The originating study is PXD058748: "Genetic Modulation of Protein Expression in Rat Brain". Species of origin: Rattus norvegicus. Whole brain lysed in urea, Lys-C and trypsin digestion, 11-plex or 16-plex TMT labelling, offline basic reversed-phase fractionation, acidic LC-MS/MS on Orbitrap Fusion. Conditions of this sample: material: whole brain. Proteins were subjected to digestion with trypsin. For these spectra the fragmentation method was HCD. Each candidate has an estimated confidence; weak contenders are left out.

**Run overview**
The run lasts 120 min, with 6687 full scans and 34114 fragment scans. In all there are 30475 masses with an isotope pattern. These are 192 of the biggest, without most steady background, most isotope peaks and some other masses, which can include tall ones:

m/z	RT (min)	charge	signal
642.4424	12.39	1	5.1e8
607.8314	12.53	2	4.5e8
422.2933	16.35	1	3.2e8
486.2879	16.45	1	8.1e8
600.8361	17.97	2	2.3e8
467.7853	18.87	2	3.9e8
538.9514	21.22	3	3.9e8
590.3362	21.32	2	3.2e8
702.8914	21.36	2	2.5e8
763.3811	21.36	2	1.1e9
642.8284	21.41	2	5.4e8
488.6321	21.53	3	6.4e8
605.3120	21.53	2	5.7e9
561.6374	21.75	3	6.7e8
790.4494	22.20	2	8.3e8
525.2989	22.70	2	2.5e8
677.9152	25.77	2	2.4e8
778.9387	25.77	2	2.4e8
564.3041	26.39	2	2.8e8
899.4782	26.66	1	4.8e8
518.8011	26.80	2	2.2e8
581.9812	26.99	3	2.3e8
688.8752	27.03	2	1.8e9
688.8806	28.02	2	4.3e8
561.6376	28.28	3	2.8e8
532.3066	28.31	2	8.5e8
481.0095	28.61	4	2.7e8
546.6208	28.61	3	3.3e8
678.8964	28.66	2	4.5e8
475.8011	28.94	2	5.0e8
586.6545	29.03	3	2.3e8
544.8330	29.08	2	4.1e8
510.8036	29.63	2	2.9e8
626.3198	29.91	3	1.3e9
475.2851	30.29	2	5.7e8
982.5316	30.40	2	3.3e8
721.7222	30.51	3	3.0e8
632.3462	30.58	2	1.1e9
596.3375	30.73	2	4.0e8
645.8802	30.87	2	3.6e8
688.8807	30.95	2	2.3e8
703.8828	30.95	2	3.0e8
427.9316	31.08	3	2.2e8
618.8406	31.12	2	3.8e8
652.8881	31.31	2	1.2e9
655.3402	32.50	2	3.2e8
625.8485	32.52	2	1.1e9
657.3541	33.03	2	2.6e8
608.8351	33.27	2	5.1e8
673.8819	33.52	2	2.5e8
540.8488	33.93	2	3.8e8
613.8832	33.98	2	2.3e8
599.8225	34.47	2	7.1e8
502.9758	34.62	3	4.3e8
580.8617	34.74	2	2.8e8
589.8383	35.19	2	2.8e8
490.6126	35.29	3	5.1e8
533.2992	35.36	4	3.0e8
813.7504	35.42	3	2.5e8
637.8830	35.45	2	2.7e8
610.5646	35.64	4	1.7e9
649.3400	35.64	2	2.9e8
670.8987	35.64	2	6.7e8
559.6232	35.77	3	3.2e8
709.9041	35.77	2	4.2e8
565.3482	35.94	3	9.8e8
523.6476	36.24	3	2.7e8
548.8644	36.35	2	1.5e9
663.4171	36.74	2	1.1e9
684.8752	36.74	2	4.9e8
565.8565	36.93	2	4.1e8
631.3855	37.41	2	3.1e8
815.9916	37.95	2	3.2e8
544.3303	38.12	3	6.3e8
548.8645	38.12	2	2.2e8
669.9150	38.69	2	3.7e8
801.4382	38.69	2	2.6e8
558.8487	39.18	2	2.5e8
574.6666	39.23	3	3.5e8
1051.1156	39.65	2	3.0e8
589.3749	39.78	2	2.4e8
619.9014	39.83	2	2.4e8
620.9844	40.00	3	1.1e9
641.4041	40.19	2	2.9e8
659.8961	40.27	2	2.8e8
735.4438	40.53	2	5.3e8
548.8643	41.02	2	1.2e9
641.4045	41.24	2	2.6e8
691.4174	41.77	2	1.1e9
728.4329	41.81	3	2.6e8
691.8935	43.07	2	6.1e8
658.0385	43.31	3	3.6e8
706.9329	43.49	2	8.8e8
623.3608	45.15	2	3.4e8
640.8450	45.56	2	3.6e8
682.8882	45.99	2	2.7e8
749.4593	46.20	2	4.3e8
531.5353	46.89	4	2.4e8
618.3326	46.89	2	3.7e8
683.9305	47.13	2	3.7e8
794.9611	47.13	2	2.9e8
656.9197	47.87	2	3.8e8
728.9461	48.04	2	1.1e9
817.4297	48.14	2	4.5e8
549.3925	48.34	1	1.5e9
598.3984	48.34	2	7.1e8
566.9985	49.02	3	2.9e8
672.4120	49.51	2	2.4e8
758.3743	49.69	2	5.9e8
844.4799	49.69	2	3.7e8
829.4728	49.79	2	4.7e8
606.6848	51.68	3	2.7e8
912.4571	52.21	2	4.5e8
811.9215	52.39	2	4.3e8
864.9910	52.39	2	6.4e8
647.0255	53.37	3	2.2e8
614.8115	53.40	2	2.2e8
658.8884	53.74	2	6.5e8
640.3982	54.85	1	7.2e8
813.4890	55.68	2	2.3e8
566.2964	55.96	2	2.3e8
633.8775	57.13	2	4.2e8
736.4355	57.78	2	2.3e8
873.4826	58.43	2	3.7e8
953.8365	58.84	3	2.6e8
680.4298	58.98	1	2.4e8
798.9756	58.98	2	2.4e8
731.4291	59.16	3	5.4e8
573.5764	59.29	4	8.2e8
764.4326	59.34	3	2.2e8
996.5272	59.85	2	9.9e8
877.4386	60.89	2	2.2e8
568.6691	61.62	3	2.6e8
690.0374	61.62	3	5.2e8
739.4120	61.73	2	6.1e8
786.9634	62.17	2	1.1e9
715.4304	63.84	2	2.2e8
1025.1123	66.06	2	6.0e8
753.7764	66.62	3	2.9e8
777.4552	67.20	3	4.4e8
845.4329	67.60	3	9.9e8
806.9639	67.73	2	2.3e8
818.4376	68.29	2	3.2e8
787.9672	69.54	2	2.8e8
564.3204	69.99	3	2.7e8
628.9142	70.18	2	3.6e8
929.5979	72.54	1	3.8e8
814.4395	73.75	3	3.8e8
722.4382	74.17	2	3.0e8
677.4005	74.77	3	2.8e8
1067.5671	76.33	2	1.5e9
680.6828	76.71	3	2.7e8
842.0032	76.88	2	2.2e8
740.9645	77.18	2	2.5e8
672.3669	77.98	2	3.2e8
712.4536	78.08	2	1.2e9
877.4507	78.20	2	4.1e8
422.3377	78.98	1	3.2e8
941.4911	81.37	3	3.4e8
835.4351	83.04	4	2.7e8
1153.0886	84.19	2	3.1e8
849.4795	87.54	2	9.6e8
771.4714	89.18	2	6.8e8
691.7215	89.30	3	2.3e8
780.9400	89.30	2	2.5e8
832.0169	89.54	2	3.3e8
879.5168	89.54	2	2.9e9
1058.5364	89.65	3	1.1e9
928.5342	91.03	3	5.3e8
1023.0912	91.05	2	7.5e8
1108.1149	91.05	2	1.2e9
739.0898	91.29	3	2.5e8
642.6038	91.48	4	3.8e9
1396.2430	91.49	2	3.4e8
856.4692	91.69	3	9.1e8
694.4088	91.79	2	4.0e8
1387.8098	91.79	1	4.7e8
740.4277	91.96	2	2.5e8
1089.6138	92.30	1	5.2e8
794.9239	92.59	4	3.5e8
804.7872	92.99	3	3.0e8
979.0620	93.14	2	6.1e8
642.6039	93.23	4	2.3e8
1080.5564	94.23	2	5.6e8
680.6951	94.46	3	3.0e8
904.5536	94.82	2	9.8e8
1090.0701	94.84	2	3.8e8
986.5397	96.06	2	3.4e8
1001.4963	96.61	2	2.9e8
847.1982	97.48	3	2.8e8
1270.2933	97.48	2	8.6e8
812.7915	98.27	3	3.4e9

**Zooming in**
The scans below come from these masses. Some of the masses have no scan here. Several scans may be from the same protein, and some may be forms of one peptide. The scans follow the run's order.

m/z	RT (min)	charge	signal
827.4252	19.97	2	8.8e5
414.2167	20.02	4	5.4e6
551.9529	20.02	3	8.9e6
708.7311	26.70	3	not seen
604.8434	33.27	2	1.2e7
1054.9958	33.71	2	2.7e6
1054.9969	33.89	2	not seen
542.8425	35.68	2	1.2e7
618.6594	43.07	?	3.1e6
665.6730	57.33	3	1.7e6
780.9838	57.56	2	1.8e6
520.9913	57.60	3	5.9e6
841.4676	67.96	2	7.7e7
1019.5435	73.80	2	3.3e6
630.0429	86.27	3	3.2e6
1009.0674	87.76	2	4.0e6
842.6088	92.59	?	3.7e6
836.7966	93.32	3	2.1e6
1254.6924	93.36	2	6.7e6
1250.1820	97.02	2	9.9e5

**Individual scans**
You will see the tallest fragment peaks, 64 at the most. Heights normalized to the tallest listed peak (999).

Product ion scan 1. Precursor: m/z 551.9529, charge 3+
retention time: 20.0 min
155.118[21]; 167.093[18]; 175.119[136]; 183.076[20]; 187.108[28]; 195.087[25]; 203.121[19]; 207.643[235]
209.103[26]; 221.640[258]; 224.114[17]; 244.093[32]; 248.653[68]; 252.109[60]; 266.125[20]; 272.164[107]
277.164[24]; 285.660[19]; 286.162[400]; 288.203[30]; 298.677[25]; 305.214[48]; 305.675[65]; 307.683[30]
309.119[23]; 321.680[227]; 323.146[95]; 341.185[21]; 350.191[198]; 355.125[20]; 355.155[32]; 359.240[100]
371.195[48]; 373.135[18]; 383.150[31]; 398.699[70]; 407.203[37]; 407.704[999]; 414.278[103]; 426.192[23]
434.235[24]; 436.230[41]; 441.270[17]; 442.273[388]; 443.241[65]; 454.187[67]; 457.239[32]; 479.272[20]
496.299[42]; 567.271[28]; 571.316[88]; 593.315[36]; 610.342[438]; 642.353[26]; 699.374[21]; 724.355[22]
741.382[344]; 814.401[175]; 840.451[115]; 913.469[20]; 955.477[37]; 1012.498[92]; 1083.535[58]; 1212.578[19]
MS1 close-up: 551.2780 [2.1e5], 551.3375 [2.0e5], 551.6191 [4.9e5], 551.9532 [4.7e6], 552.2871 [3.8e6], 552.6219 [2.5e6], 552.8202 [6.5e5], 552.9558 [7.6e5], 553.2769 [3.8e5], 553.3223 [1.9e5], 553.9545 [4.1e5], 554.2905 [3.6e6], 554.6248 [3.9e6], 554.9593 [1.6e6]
Hits:
  [TMTpro]-HEAGDVMGGHAIR, 99%
Marked peaks:
b(5)++ 407.704
y(6) 610.342
b(2)++ 286.162
b(1) 442.273
y(7) 741.382
b(1)++ 221.640
b(3)++ 321.680
b(4)++ 350.191
b(5) 814.401
y(1) 175.119
y(8) 840.451
a(1) 414.278
y(3) 359.240
GGHA internal 323.146
y(10) 1012.498
b(2) 571.316
b(5)-H2O++ 398.699
y(4)++ 248.653
y(6)++ 305.675
GGH internal 252.109
y(11) 1083.535
tag ion 305.214
y(7)++ 371.195
y(4) 496.299
y(9) 955.477
y(6)-NH3 593.315
b(6)++ 457.239
AGD internal 244.093
MGGH internal 383.150
y(2) 288.203
HA internal 209.103
b(3) 642.353
GH internal 195.087
y(5)++ 277.164
y(7)-NH3 724.355
b(4) 699.374
b(4)-H2O++ 341.185
GHA internal 266.125
b(6) 913.469
y(4)-NH3 479.272
y(12) 1212.578
EAGD internal 373.135
GH-CO internal 167.093

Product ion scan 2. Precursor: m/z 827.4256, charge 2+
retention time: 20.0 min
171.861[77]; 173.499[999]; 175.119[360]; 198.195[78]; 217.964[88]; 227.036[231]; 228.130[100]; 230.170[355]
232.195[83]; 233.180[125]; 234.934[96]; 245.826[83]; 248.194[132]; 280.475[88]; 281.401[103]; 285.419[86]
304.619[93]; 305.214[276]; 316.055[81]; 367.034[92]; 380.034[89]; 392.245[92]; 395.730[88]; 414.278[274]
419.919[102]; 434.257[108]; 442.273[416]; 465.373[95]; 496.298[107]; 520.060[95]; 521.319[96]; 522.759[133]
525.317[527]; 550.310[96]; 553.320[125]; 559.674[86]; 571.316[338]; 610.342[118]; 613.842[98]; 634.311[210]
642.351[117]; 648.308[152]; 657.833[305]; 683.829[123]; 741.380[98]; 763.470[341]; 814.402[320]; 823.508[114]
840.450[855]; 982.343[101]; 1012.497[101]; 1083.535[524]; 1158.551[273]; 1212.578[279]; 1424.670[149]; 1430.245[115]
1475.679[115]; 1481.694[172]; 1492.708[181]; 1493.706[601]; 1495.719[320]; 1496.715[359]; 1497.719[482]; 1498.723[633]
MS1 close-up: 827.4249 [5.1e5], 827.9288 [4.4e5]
The same neutral mass as scan 1, at another charge and at about the same time. Recurring here: scan 1's y(1), y(4), y(6), y(7), y(8), y(10), y(11) and y(12).
Hits:
  [TMTpro]-HEAGDVMGGHAIR, 99%
Marked peaks:
y(8) 840.450
y(11) 1083.535
b(1) 442.273
y(1) 175.119
b(2) 571.316
b(5) 814.402
y(12) 1212.578
tag ion 305.214
a(1) 414.278
b(9) 1158.551
b(10)++ 648.308
b(7)++ 522.759
y(5) 553.320
b(11)++ 683.829
y(6) 610.342
b(3) 642.351
y(4) 496.298
y(10) 1012.497
y(7) 741.380

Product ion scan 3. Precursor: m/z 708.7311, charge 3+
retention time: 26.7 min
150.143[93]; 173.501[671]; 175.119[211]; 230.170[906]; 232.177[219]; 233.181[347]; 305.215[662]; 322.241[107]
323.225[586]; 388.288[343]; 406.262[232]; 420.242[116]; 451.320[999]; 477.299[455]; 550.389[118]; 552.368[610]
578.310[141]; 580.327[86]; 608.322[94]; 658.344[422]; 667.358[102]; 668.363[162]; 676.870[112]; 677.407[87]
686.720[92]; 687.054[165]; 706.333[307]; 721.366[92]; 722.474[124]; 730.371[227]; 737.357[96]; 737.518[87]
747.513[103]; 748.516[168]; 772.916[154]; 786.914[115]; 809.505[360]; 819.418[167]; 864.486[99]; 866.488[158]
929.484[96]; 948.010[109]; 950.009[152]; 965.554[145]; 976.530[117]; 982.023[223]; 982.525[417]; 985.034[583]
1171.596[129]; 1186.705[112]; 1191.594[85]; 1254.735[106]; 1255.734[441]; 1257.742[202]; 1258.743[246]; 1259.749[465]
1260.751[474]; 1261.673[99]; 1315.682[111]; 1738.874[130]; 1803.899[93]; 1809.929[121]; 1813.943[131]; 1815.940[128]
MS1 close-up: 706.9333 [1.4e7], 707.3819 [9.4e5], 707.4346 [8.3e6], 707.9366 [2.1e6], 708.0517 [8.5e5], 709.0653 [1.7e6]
Hits:
  [TMTpro]-K[TMTpro]TDSC[Carbamidomethyl]DSGITK[TMTpro], 99%
Marked peaks:
y(1) 451.320
tag ion 305.215
y(2) 552.368
b(3)++ 477.299
b(6)++ 658.344
y(5) 809.505
b(8)++ 730.371
y(8) 1171.596
y(4) 722.474
b(9)++ 786.914
b(6) 1315.682
b(8)-H2O++ 721.366
b(1) 737.518

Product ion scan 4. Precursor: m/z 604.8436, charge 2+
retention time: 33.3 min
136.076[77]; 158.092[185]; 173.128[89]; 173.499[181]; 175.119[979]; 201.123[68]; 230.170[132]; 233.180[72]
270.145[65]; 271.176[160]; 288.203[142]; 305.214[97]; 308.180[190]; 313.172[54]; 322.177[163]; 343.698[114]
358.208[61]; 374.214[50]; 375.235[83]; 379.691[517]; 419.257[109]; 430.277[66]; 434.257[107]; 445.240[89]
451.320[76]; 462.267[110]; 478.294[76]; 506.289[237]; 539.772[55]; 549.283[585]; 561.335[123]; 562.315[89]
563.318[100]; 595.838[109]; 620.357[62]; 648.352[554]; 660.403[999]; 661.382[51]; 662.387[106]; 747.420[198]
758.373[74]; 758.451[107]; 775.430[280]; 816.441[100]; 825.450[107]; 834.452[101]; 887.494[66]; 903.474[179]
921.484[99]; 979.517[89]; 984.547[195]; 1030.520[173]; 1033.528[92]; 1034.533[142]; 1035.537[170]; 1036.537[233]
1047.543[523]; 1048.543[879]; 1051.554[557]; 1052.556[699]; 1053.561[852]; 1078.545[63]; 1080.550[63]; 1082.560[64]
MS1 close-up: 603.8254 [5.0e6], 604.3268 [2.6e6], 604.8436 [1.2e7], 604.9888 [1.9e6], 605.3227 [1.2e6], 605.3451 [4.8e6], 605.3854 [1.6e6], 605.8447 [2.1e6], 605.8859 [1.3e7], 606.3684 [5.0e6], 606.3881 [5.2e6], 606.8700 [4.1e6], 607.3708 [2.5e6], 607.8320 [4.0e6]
Hits:
  [TMTpro]-EDVVSSIR, 99%
Marked peaks:
y(6) 660.403
y(1) 175.119
b(2) 549.283
b(3) 648.352
y(7) 775.430
b(4) 747.420
y(1)-NH3 158.092
b(6)-H2O 903.474
y(2)-NH3 271.176
y(2) 288.203
y(5) 561.335
y(4) 462.267
prec-H2O++ 595.838
b(1) 434.257
b(5) 834.452
b(5)-H2O 816.441
b(6) 921.484
tag ion 305.214
y(4)-NH3 445.240
y(3) 375.235
a(3) 620.357
y(3)-NH3 358.208
Probably mixed in: [TMTpro]-GGSHDAPENTLAAIR, 3+, precursor 604.99. Ions: b(2) 419.257, y(4) 430.277, b(3) 506.289, b(5) 758.373, y(7) 758.451, y(8) 887.494, y(9) 984.547

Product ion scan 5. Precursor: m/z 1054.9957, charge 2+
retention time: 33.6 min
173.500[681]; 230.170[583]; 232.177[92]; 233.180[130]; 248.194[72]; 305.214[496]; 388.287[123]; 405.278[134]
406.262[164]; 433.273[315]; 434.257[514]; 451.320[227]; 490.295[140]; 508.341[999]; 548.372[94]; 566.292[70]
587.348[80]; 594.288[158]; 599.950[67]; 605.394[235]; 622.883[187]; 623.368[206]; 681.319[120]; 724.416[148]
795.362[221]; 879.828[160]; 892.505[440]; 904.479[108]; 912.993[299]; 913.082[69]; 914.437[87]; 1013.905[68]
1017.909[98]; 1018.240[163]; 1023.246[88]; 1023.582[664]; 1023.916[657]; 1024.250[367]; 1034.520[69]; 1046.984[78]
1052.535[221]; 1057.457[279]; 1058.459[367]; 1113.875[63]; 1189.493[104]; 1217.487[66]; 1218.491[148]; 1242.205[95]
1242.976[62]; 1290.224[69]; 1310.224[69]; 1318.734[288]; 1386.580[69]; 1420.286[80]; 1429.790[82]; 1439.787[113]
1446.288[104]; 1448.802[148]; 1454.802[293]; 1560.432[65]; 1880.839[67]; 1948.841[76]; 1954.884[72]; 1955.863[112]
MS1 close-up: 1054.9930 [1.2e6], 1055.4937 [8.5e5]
Hits:
  [TMTpro]-EC[Carbamidomethyl]SNFDC[Carbamidomethyl]PATDGK[TMTpro], 99%
Marked peaks:
y(2) 508.341
b(1) 434.257
tag ion 305.214
y(6) 892.505
b(6) isotope 1058.459
b(6) 1057.457
y(1) 451.320
b(4) 795.362
y(7) 1052.535
y(3) 623.368
a(1) 406.262
b(2) 594.288
y(4) 724.416
b(3) 681.319
a(7) 1189.493
a(2) 566.292
y(7)-H2O 1034.520
b(7) 1217.487

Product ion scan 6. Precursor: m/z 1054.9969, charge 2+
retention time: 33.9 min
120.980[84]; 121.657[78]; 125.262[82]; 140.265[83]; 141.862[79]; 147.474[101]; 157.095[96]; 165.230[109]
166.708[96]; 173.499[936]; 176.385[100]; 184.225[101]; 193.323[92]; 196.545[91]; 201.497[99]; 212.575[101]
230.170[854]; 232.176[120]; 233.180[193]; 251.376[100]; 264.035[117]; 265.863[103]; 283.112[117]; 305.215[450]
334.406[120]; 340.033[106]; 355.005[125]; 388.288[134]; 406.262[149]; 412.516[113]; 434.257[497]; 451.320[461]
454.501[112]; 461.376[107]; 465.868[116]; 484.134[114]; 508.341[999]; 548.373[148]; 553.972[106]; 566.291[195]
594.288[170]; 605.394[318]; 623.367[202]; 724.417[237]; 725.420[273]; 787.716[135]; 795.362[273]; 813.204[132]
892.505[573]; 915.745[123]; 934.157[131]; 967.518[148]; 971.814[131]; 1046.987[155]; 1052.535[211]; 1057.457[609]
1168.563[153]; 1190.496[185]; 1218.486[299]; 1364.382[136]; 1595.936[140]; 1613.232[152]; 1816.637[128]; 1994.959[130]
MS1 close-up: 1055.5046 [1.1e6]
Same precursor as scan 5 and at about the same time. Shared peaks include that scan's b(4), b(6), y(1), y(2), y(3), y(4), y(6) and y(7).
Hits:
  [TMTpro]-EC[Carbamidomethyl]SNFDC[Carbamidomethyl]PATDGK[TMTpro], 99%
Marked peaks:
y(2) 508.341
b(6) 1057.457
y(6) 892.505
b(1) 434.257
y(1) 451.320
tag ion 305.215
b(4) 795.362
y(4) 724.417
y(7) 1052.535
y(3) 623.367
a(2) 566.291
b(2) 594.288
a(1) 406.262

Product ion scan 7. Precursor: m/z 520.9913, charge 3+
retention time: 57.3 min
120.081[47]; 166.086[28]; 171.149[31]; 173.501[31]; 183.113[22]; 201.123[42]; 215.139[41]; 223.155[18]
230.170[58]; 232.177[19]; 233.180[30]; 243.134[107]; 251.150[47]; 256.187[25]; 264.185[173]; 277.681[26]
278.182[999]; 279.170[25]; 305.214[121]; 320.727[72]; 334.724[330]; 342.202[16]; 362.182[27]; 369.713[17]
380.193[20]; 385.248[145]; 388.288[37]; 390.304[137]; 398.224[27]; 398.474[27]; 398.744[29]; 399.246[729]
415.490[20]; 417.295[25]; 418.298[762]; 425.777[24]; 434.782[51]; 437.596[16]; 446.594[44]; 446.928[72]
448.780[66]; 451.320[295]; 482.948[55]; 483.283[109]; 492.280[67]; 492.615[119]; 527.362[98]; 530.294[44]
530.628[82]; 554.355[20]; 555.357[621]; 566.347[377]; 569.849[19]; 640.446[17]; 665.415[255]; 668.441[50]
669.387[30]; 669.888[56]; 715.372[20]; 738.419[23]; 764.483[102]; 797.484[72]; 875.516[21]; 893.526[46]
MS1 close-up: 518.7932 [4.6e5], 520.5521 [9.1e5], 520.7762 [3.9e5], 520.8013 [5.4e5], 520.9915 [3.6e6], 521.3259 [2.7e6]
Hits:
  [TMTpro]-IHLEVVDK[TMTpro], 99%
Marked peaks:
b(2)++ 278.182
b(1) 418.298
b(4)++ 399.246
b(2) 555.357
y(2) 566.347
b(3)++ 334.724
y(1) 451.320
y(3) 665.415
a(1) 390.304
tag ion 305.214
LE internal 243.134
y(4) 764.483
a(2) 527.362
b(4) 797.484
b(5)++ 448.780
b(3) 668.441
HL internal 251.150
y(5) 893.526
LE-CO internal 215.139
HLE-H2O internal 362.182
y(5)-H2O 875.516
HLE internal 380.193
HL-CO internal 223.155
a(3) 640.446
LEV internal 342.202

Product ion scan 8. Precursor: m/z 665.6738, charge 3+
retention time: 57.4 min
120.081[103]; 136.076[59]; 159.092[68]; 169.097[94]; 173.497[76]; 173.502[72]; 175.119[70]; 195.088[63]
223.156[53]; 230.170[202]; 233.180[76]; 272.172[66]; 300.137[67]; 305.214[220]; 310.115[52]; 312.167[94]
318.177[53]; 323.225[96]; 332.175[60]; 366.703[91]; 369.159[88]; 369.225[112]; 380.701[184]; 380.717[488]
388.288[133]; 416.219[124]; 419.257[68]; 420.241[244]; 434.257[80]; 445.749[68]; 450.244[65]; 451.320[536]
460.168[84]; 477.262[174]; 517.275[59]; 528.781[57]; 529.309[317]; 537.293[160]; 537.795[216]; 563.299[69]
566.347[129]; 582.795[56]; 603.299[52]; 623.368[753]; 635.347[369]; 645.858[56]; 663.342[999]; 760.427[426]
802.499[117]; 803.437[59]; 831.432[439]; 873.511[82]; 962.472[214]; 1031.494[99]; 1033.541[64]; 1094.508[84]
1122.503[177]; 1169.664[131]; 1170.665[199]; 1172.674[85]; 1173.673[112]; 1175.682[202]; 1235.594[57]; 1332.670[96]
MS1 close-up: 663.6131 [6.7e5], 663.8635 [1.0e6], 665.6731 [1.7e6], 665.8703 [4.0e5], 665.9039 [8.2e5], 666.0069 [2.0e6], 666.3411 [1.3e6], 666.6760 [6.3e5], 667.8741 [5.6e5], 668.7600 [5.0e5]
Hits:
  [TMTpro]-DGWPAMC[Carbamidomethyl]IHGDK[TMTpro], 99%
Marked peaks:
b(3) 663.342
y(3) 623.368
y(1) 451.320
y(4)++ 380.717
b(5) 831.432
y(4) 760.427
a(3) 635.347
b(1) 420.241
tag ion 305.214
b(6) 962.472
b(7) 1122.503
b(2) 477.262
y(2) 566.347
y(9) 1332.670
PA internal 169.097
PAMC[Carbamidomethyl] internal 460.168
a(7) 1094.508
y(5) 873.511
W immonium 159.092
PAM internal 300.137
y(6) 1033.541
HG internal 195.088
y(6)++ 517.275
a(5) 803.437
b(8) 1235.594
y(7)++ 582.795
HGD internal 310.115

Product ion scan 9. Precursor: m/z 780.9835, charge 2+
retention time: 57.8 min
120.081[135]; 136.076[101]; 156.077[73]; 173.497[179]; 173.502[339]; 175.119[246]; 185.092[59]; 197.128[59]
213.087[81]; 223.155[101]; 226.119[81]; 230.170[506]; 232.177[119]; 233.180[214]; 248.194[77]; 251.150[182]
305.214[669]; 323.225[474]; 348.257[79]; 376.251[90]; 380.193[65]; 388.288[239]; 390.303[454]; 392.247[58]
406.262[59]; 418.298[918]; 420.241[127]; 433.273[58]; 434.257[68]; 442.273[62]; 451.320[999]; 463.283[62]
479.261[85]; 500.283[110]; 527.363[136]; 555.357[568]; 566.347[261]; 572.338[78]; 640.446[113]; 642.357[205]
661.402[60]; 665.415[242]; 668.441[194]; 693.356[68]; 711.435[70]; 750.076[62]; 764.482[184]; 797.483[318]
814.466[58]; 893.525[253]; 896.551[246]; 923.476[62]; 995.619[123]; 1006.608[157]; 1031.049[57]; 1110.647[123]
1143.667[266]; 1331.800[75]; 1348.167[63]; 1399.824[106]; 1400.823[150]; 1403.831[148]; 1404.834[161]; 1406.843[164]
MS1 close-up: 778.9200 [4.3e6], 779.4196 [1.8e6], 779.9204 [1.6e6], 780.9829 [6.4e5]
The same neutral mass as scan 7, at another charge and at about the same time. Shared peaks include scan 7's b(2), b(3), b(4), y(1), y(2), y(3), y(4) and y(5).
Hits:
  [TMTpro]-IHLEVVDK[TMTpro], 99%
Marked peaks:
y(1) 451.320
b(1) 418.298
tag ion 305.214
b(2) 555.357
a(1) 390.303
b(4) 797.483
y(7) 1143.667
y(2) 566.347
y(5) 893.525
b(5) 896.551
y(3) 665.415
b(3) 668.441
y(4) 764.482
HL internal 251.150
y(6) 1006.608
a(2) 527.363
b(6) 995.619
b(7) 1110.647
a(3) 640.446
HL-CO internal 223.155
HLEV internal 479.261
y(7)++ 572.338
HLE internal 380.193

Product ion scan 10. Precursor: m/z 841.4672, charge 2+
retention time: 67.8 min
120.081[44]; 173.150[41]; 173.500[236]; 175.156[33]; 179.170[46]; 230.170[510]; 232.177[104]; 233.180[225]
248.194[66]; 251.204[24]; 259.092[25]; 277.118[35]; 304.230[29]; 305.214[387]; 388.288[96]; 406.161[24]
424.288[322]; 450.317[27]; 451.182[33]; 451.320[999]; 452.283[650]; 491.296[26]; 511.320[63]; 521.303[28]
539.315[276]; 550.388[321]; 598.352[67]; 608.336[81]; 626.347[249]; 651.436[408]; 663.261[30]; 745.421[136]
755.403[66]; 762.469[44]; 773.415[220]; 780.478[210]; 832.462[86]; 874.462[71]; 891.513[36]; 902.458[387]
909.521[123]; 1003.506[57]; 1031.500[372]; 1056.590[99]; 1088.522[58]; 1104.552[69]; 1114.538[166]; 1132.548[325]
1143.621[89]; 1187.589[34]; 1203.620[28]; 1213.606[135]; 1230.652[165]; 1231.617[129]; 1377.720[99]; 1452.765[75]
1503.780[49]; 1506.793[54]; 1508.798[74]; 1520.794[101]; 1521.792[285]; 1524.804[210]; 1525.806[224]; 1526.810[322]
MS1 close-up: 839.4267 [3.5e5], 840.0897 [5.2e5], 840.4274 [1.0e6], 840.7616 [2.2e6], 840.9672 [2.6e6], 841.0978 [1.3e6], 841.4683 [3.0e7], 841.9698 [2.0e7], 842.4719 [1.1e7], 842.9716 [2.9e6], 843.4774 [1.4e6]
Hits:
  [TMTpro]-FSSFEETVK[TMTpro], 99%
Marked peaks:
y(1) 451.320
b(1) 452.283
y(3) 651.436
b(5) 902.458
tag ion 305.214
b(6) 1031.500
b(7) 1132.548
a(1) 424.288
y(2) 550.388
b(2) 539.315
b(3) 626.347
b(4) 773.415
y(4) 780.478
b(7)-H2O 1114.538
y(8) 1230.652
a(4) 745.421
b(8)-H2O 1213.606
b(8) 1231.617
y(5) 909.521
y(6) 1056.590
y(7) 1143.621
prec-H2O++ 832.462
b(3)-H2O 608.336
a(5) 874.462
a(7) 1104.552
a(3) 598.352
b(4)-H2O 755.403
a(2) 511.320
a(6) 1003.506
F immonium 120.081
y(4)-H2O 762.469
y(5)-H2O 891.513
FE internal 277.118
SSFE internal 451.182
b(2)-H2O 521.303
a(8) 1203.620
EE internal 259.092
FEE internal 406.161

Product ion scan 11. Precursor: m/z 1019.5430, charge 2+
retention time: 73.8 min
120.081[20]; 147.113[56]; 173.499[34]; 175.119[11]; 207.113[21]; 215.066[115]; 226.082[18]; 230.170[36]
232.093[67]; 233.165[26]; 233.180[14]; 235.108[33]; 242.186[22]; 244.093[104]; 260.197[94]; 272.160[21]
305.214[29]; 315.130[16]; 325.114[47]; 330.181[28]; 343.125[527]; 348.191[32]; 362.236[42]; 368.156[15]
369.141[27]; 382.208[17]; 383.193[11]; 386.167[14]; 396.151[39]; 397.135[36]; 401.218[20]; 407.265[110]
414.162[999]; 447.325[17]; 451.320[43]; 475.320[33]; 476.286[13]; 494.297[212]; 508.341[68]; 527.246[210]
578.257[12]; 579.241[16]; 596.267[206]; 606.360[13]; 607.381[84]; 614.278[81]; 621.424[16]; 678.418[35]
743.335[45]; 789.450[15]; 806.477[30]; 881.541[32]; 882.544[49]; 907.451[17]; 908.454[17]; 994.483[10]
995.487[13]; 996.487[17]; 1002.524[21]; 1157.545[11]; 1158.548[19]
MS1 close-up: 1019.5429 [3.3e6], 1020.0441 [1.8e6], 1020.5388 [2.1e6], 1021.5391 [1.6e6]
Hits:
  [TMTpro]-GIMGEDSYPYIGK[TMTpro], 90%
Marked peaks:
y(2) 508.341
y(1) 451.320
b(1) 362.236
b(2) 475.320
y(5) 881.541
tag ion 305.214
a(2) 447.325
b(6) isotope 908.454
b(6) 907.451
y(3) 621.424
b(3) 606.360
b(8) 1157.545
b(7) 994.483

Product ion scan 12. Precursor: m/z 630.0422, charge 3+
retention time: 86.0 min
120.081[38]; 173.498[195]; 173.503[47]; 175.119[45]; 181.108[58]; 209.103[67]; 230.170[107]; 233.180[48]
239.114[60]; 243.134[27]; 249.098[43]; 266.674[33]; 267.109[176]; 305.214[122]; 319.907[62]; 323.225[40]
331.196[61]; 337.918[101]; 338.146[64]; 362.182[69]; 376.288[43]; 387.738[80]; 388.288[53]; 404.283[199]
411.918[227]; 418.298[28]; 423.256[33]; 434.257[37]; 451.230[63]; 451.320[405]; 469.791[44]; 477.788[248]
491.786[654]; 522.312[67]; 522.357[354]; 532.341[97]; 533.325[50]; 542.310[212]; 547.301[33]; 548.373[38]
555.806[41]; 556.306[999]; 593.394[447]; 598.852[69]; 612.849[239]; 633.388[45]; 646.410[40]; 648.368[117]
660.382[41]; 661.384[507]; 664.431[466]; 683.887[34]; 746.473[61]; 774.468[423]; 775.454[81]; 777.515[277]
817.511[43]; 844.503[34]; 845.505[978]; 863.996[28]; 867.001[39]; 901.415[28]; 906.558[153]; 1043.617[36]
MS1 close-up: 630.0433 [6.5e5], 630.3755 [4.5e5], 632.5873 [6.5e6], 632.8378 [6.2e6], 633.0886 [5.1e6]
Hits:
  [TMTpro]-VQELAHELAAAK[TMTpro], 99%
Marked peaks:
b(7)++ 556.306
b(5) 845.505
b(6)++ 491.786
b(3) 661.384
y(4) 664.431
y(3) 593.394
b(4) 774.468
y(1) 451.320
y(2) 522.357
y(5) 777.515
b(8)++ 612.849
b(1) 404.283
HE internal 267.109
y(6) 906.558
tag ion 305.214
b(9)++ 648.368
b(2) 532.341
y(7)++ 522.312
AH internal 209.103
AHE internal 338.146
ELAH internal 451.230
a(4) 746.473
HE-CO internal 239.114
AH-CO internal 181.108
a(3) 633.388
a(5) 817.511
HE-H2O internal 249.098
a(1) 376.288
y(7) 1043.617
b(10)++ 683.887
b(7)-H2O++ 547.301
EL internal 243.134

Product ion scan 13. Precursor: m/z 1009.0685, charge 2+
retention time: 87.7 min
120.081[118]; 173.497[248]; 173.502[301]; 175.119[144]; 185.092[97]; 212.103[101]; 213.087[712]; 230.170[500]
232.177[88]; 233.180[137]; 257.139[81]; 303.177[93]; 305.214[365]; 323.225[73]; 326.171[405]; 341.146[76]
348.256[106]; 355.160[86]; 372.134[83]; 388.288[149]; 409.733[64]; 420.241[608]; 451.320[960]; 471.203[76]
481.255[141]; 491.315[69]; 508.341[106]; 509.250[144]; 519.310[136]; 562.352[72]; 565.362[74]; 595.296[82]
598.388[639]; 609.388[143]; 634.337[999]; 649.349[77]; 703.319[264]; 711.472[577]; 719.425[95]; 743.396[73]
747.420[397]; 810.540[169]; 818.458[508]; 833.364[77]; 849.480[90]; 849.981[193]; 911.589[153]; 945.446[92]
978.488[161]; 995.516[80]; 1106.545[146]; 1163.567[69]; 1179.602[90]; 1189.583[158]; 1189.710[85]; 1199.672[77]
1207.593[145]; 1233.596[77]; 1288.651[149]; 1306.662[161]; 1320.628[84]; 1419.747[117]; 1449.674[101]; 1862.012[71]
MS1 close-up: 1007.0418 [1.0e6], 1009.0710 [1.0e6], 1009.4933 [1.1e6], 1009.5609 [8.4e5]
Hits:
  [TMTpro]-DVDLAC[Carbamidomethyl]QTVLFK[TMTpro], 99%
Marked peaks:
b(3) 634.337
y(1) 451.320
y(2) 598.388
b(1) 420.241
y(3) 711.472
b(5) 818.458
b(4) 747.420
tag ion 305.214
y(4) 810.540
b(9) 1306.662
b(6) 978.488
b(8)-H2O 1189.583
y(5) 911.589
b(9)-H2O 1288.651
b(7) 1106.545
b(8) 1207.593
b(2) 519.310
F immonium 120.081
b(10) 1419.747
a(4) 719.425
a(8) 1179.602
y(7) 1199.672
a(2) 491.315

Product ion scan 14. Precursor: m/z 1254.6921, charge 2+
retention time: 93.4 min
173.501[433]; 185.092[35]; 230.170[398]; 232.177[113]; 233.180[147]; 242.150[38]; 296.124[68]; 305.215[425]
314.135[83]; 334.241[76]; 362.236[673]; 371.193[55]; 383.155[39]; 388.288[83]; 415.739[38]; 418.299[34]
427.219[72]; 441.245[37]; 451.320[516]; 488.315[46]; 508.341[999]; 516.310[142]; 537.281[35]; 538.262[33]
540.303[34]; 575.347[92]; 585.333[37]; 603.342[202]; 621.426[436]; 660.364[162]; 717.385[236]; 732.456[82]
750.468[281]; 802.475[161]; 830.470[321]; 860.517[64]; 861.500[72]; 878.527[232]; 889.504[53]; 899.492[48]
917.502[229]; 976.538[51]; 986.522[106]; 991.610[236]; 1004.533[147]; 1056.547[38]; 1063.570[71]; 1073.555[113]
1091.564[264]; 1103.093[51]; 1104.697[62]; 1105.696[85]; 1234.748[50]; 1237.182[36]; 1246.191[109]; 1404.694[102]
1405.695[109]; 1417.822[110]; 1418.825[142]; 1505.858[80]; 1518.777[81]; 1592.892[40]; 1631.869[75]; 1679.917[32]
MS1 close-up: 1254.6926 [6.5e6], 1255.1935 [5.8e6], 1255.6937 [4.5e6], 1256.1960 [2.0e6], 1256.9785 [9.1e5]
Hits:
  [TMTpro]-GPGSGGLSSSPSEILQELGK[TMTpro], 99%
Marked peaks:
y(2) 508.341
b(1) 362.236
y(1) 451.320
y(3) 621.426
tag ion 305.215
b(7) 830.470
y(4) 750.468
b(10) 1091.564
b(6) 717.385
y(6) 991.610
y(5) 878.527
b(8) 917.502
b(4) 603.342
b(5) 660.364
a(7) 802.475
b(9) 1004.533
b(3) 516.310
y(10) isotope 1418.825
b(10)-H2O 1073.555
y(10) 1417.822
b(13) isotope 1405.695
prec-NH3++ 1246.191
b(9)-H2O 986.522
b(13) 1404.694
a(4) 575.347
y(7) isotope 1105.696
PSE internal 314.135
y(4)-H2O 732.456
a(1) 334.241
y(5)-NH3 861.500
PSEI internal 427.219
a(10) 1063.570
PSE-H2O internal 296.124
y(5)-H2O 860.517
y(7) 1104.697
LQE internal 371.193
a(8) 889.504
a(9) 976.538
b(8)-H2O 899.492
a(3) 488.315
LQ internal 242.150
b(4)-H2O 585.333
SP internal 185.092
PSEIL internal 540.303

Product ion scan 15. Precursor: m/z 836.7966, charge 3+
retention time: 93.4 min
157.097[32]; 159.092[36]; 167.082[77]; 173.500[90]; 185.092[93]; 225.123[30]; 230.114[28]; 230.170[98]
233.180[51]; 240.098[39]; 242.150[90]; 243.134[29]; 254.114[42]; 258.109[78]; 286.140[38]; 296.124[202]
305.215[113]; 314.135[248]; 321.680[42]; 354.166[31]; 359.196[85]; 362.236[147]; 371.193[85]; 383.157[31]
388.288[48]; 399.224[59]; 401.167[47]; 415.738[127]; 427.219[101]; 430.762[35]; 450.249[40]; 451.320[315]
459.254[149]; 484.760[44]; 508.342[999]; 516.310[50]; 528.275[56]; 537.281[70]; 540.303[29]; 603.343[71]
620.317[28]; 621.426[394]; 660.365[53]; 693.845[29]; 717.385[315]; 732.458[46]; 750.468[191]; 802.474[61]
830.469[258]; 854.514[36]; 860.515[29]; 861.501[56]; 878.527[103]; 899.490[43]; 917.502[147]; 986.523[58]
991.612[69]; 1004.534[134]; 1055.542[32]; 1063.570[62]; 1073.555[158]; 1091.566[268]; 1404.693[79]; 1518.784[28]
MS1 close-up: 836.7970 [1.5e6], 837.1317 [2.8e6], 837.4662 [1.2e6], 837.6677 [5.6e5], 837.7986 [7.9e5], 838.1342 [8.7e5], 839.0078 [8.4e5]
Same neutral mass as scan 14, at another charge and at about the same time. Shared peaks include scan 14's b(10), b(13), y(1), y(2), y(3), y(4), y(5) and y(6).
Hits:
  [TMTpro]-GPGSGGLSSSPSEILQELGK[TMTpro], 99%
Marked peaks:
y(2) 508.342
y(3) 621.426
y(1) 451.320
b(6) 717.385
b(10) 1091.566
b(7) 830.469
PSE internal 314.135
PSE-H2O internal 296.124
y(4) 750.468
b(10)-H2O 1073.555
b(1) 362.236
b(8) 917.502
b(9) 1004.534
tag ion 305.215
y(5) 878.527
PSEI internal 427.219
SP internal 185.092
LQ internal 242.150
LQE internal 371.193
b(13) 1404.693
QE internal 258.109
SP-H2O internal 167.082
b(4) 603.343
y(6) 991.612
a(10) 1063.570
a(7) 802.474
b(9)-H2O 986.523
y(5)-NH3 861.501
b(5) 660.365
b(3) 516.310
SPSE internal 401.167
y(4)-H2O 732.458
b(8)-H2O 899.490
QE-H2O internal 240.098
y(5)-H2O++ 430.762
SP-CO internal 157.097
EI-H2O internal 225.123
PSEIL internal 540.303
EI internal 243.134
y(5)-H2O 860.515
QE-CO internal 230.114

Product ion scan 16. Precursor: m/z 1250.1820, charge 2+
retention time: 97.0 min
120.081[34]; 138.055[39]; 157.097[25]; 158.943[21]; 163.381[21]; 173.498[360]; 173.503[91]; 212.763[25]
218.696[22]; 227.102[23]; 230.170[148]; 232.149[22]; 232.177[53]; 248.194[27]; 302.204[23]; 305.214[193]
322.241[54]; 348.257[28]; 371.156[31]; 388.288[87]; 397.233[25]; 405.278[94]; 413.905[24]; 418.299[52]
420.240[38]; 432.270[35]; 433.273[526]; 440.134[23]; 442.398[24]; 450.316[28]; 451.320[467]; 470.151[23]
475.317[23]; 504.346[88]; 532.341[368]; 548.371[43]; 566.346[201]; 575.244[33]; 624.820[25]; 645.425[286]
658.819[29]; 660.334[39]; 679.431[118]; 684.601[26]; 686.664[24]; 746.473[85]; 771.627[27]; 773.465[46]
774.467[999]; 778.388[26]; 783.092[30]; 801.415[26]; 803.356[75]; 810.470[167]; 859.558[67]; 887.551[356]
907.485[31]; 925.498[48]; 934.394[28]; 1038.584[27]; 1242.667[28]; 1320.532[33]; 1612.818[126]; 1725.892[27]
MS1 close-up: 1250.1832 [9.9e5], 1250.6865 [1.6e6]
Hits:
  [TMTpro]-QVLEIPSGEGFLDMIDK[TMTpro], 99%
Marked peaks:
b(4) 774.467
b(1) 433.273
y(1) 451.320
b(2) 532.341
b(5) 887.551
b(3) 645.425
y(2) 566.346
tag ion 305.214
y(4) 810.470
y(12) 1612.818
y(3) 679.431
a(1) 405.278
a(2) 504.346
a(4) 746.473
a(5) 859.558
y(5) 925.498
F immonium 120.081
PSGEGF internal 575.244
PSGE internal 371.156
y(5)-H2O 907.485
y(8) 1242.667
y(6) 1038.584
y(13) 1725.892

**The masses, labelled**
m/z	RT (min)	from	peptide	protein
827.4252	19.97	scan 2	[TMTpro]-HEAGDVMGGHAIR	Ctsb
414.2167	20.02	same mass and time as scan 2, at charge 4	[TMTpro]-HEAGDVMGGHAIR	Ctsb
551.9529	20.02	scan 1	[TMTpro]-HEAGDVMGGHAIR	Ctsb
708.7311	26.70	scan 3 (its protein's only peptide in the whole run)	[TMTpro]-K[TMTpro]TDSC[Carbamidomethyl]DSGITK[TMTpro]	Kcnh1 (or a close relative) (rests on one peptide)
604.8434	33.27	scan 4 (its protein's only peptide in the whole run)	[TMTpro]-EDVVSSIR	Tomm5 (rests on one peptide)
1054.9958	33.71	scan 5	[TMTpro]-EC[Carbamidomethyl]SNFDC[Carbamidomethyl]PATDGK[TMTpro]	Adgrb2
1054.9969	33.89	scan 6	[TMTpro]-EC[Carbamidomethyl]SNFDC[Carbamidomethyl]PATDGK[TMTpro]	Adgrb2
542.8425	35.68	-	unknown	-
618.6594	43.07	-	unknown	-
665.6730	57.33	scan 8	[TMTpro]-DGWPAMC[Carbamidomethyl]IHGDK[TMTpro]	Ddx17
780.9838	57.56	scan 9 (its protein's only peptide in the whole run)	[TMTpro]-IHLEVVDK[TMTpro]	Scn1b (rests on one peptide)
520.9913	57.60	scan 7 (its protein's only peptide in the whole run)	[TMTpro]-IHLEVVDK[TMTpro]	Scn1b (rests on one peptide)
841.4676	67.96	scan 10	[TMTpro]-FSSFEETVK[TMTpro]	Ptprz1
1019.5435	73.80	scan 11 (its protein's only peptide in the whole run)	[TMTpro]-GIMGEDSYPYIGK[TMTpro]	Ctsh (rests on one peptide)
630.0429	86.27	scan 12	[TMTpro]-VQELAHELAAAK[TMTpro]	Pex14
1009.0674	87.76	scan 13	[TMTpro]-DVDLAC[Carbamidomethyl]QTVLFK[TMTpro]	Adgrb2
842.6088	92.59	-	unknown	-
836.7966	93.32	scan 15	[TMTpro]-GPGSGGLSSSPSEILQELGK[TMTpro]	Gls
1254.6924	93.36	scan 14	[TMTpro]-GPGSGGLSSSPSEILQELGK[TMTpro]	Gls
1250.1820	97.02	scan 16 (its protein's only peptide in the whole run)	[TMTpro]-QVLEIPSGEGFLDMIDK[TMTpro]	Pdcl (rests on one peptide)

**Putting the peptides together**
- Scans 5, 6 and 13: 2 peptides of Adhesion G protein-coupled receptor B2 (Adgrb2, D3ZN99). These scans cover residues 455-467 and 1239-1250 of its 1560 residues.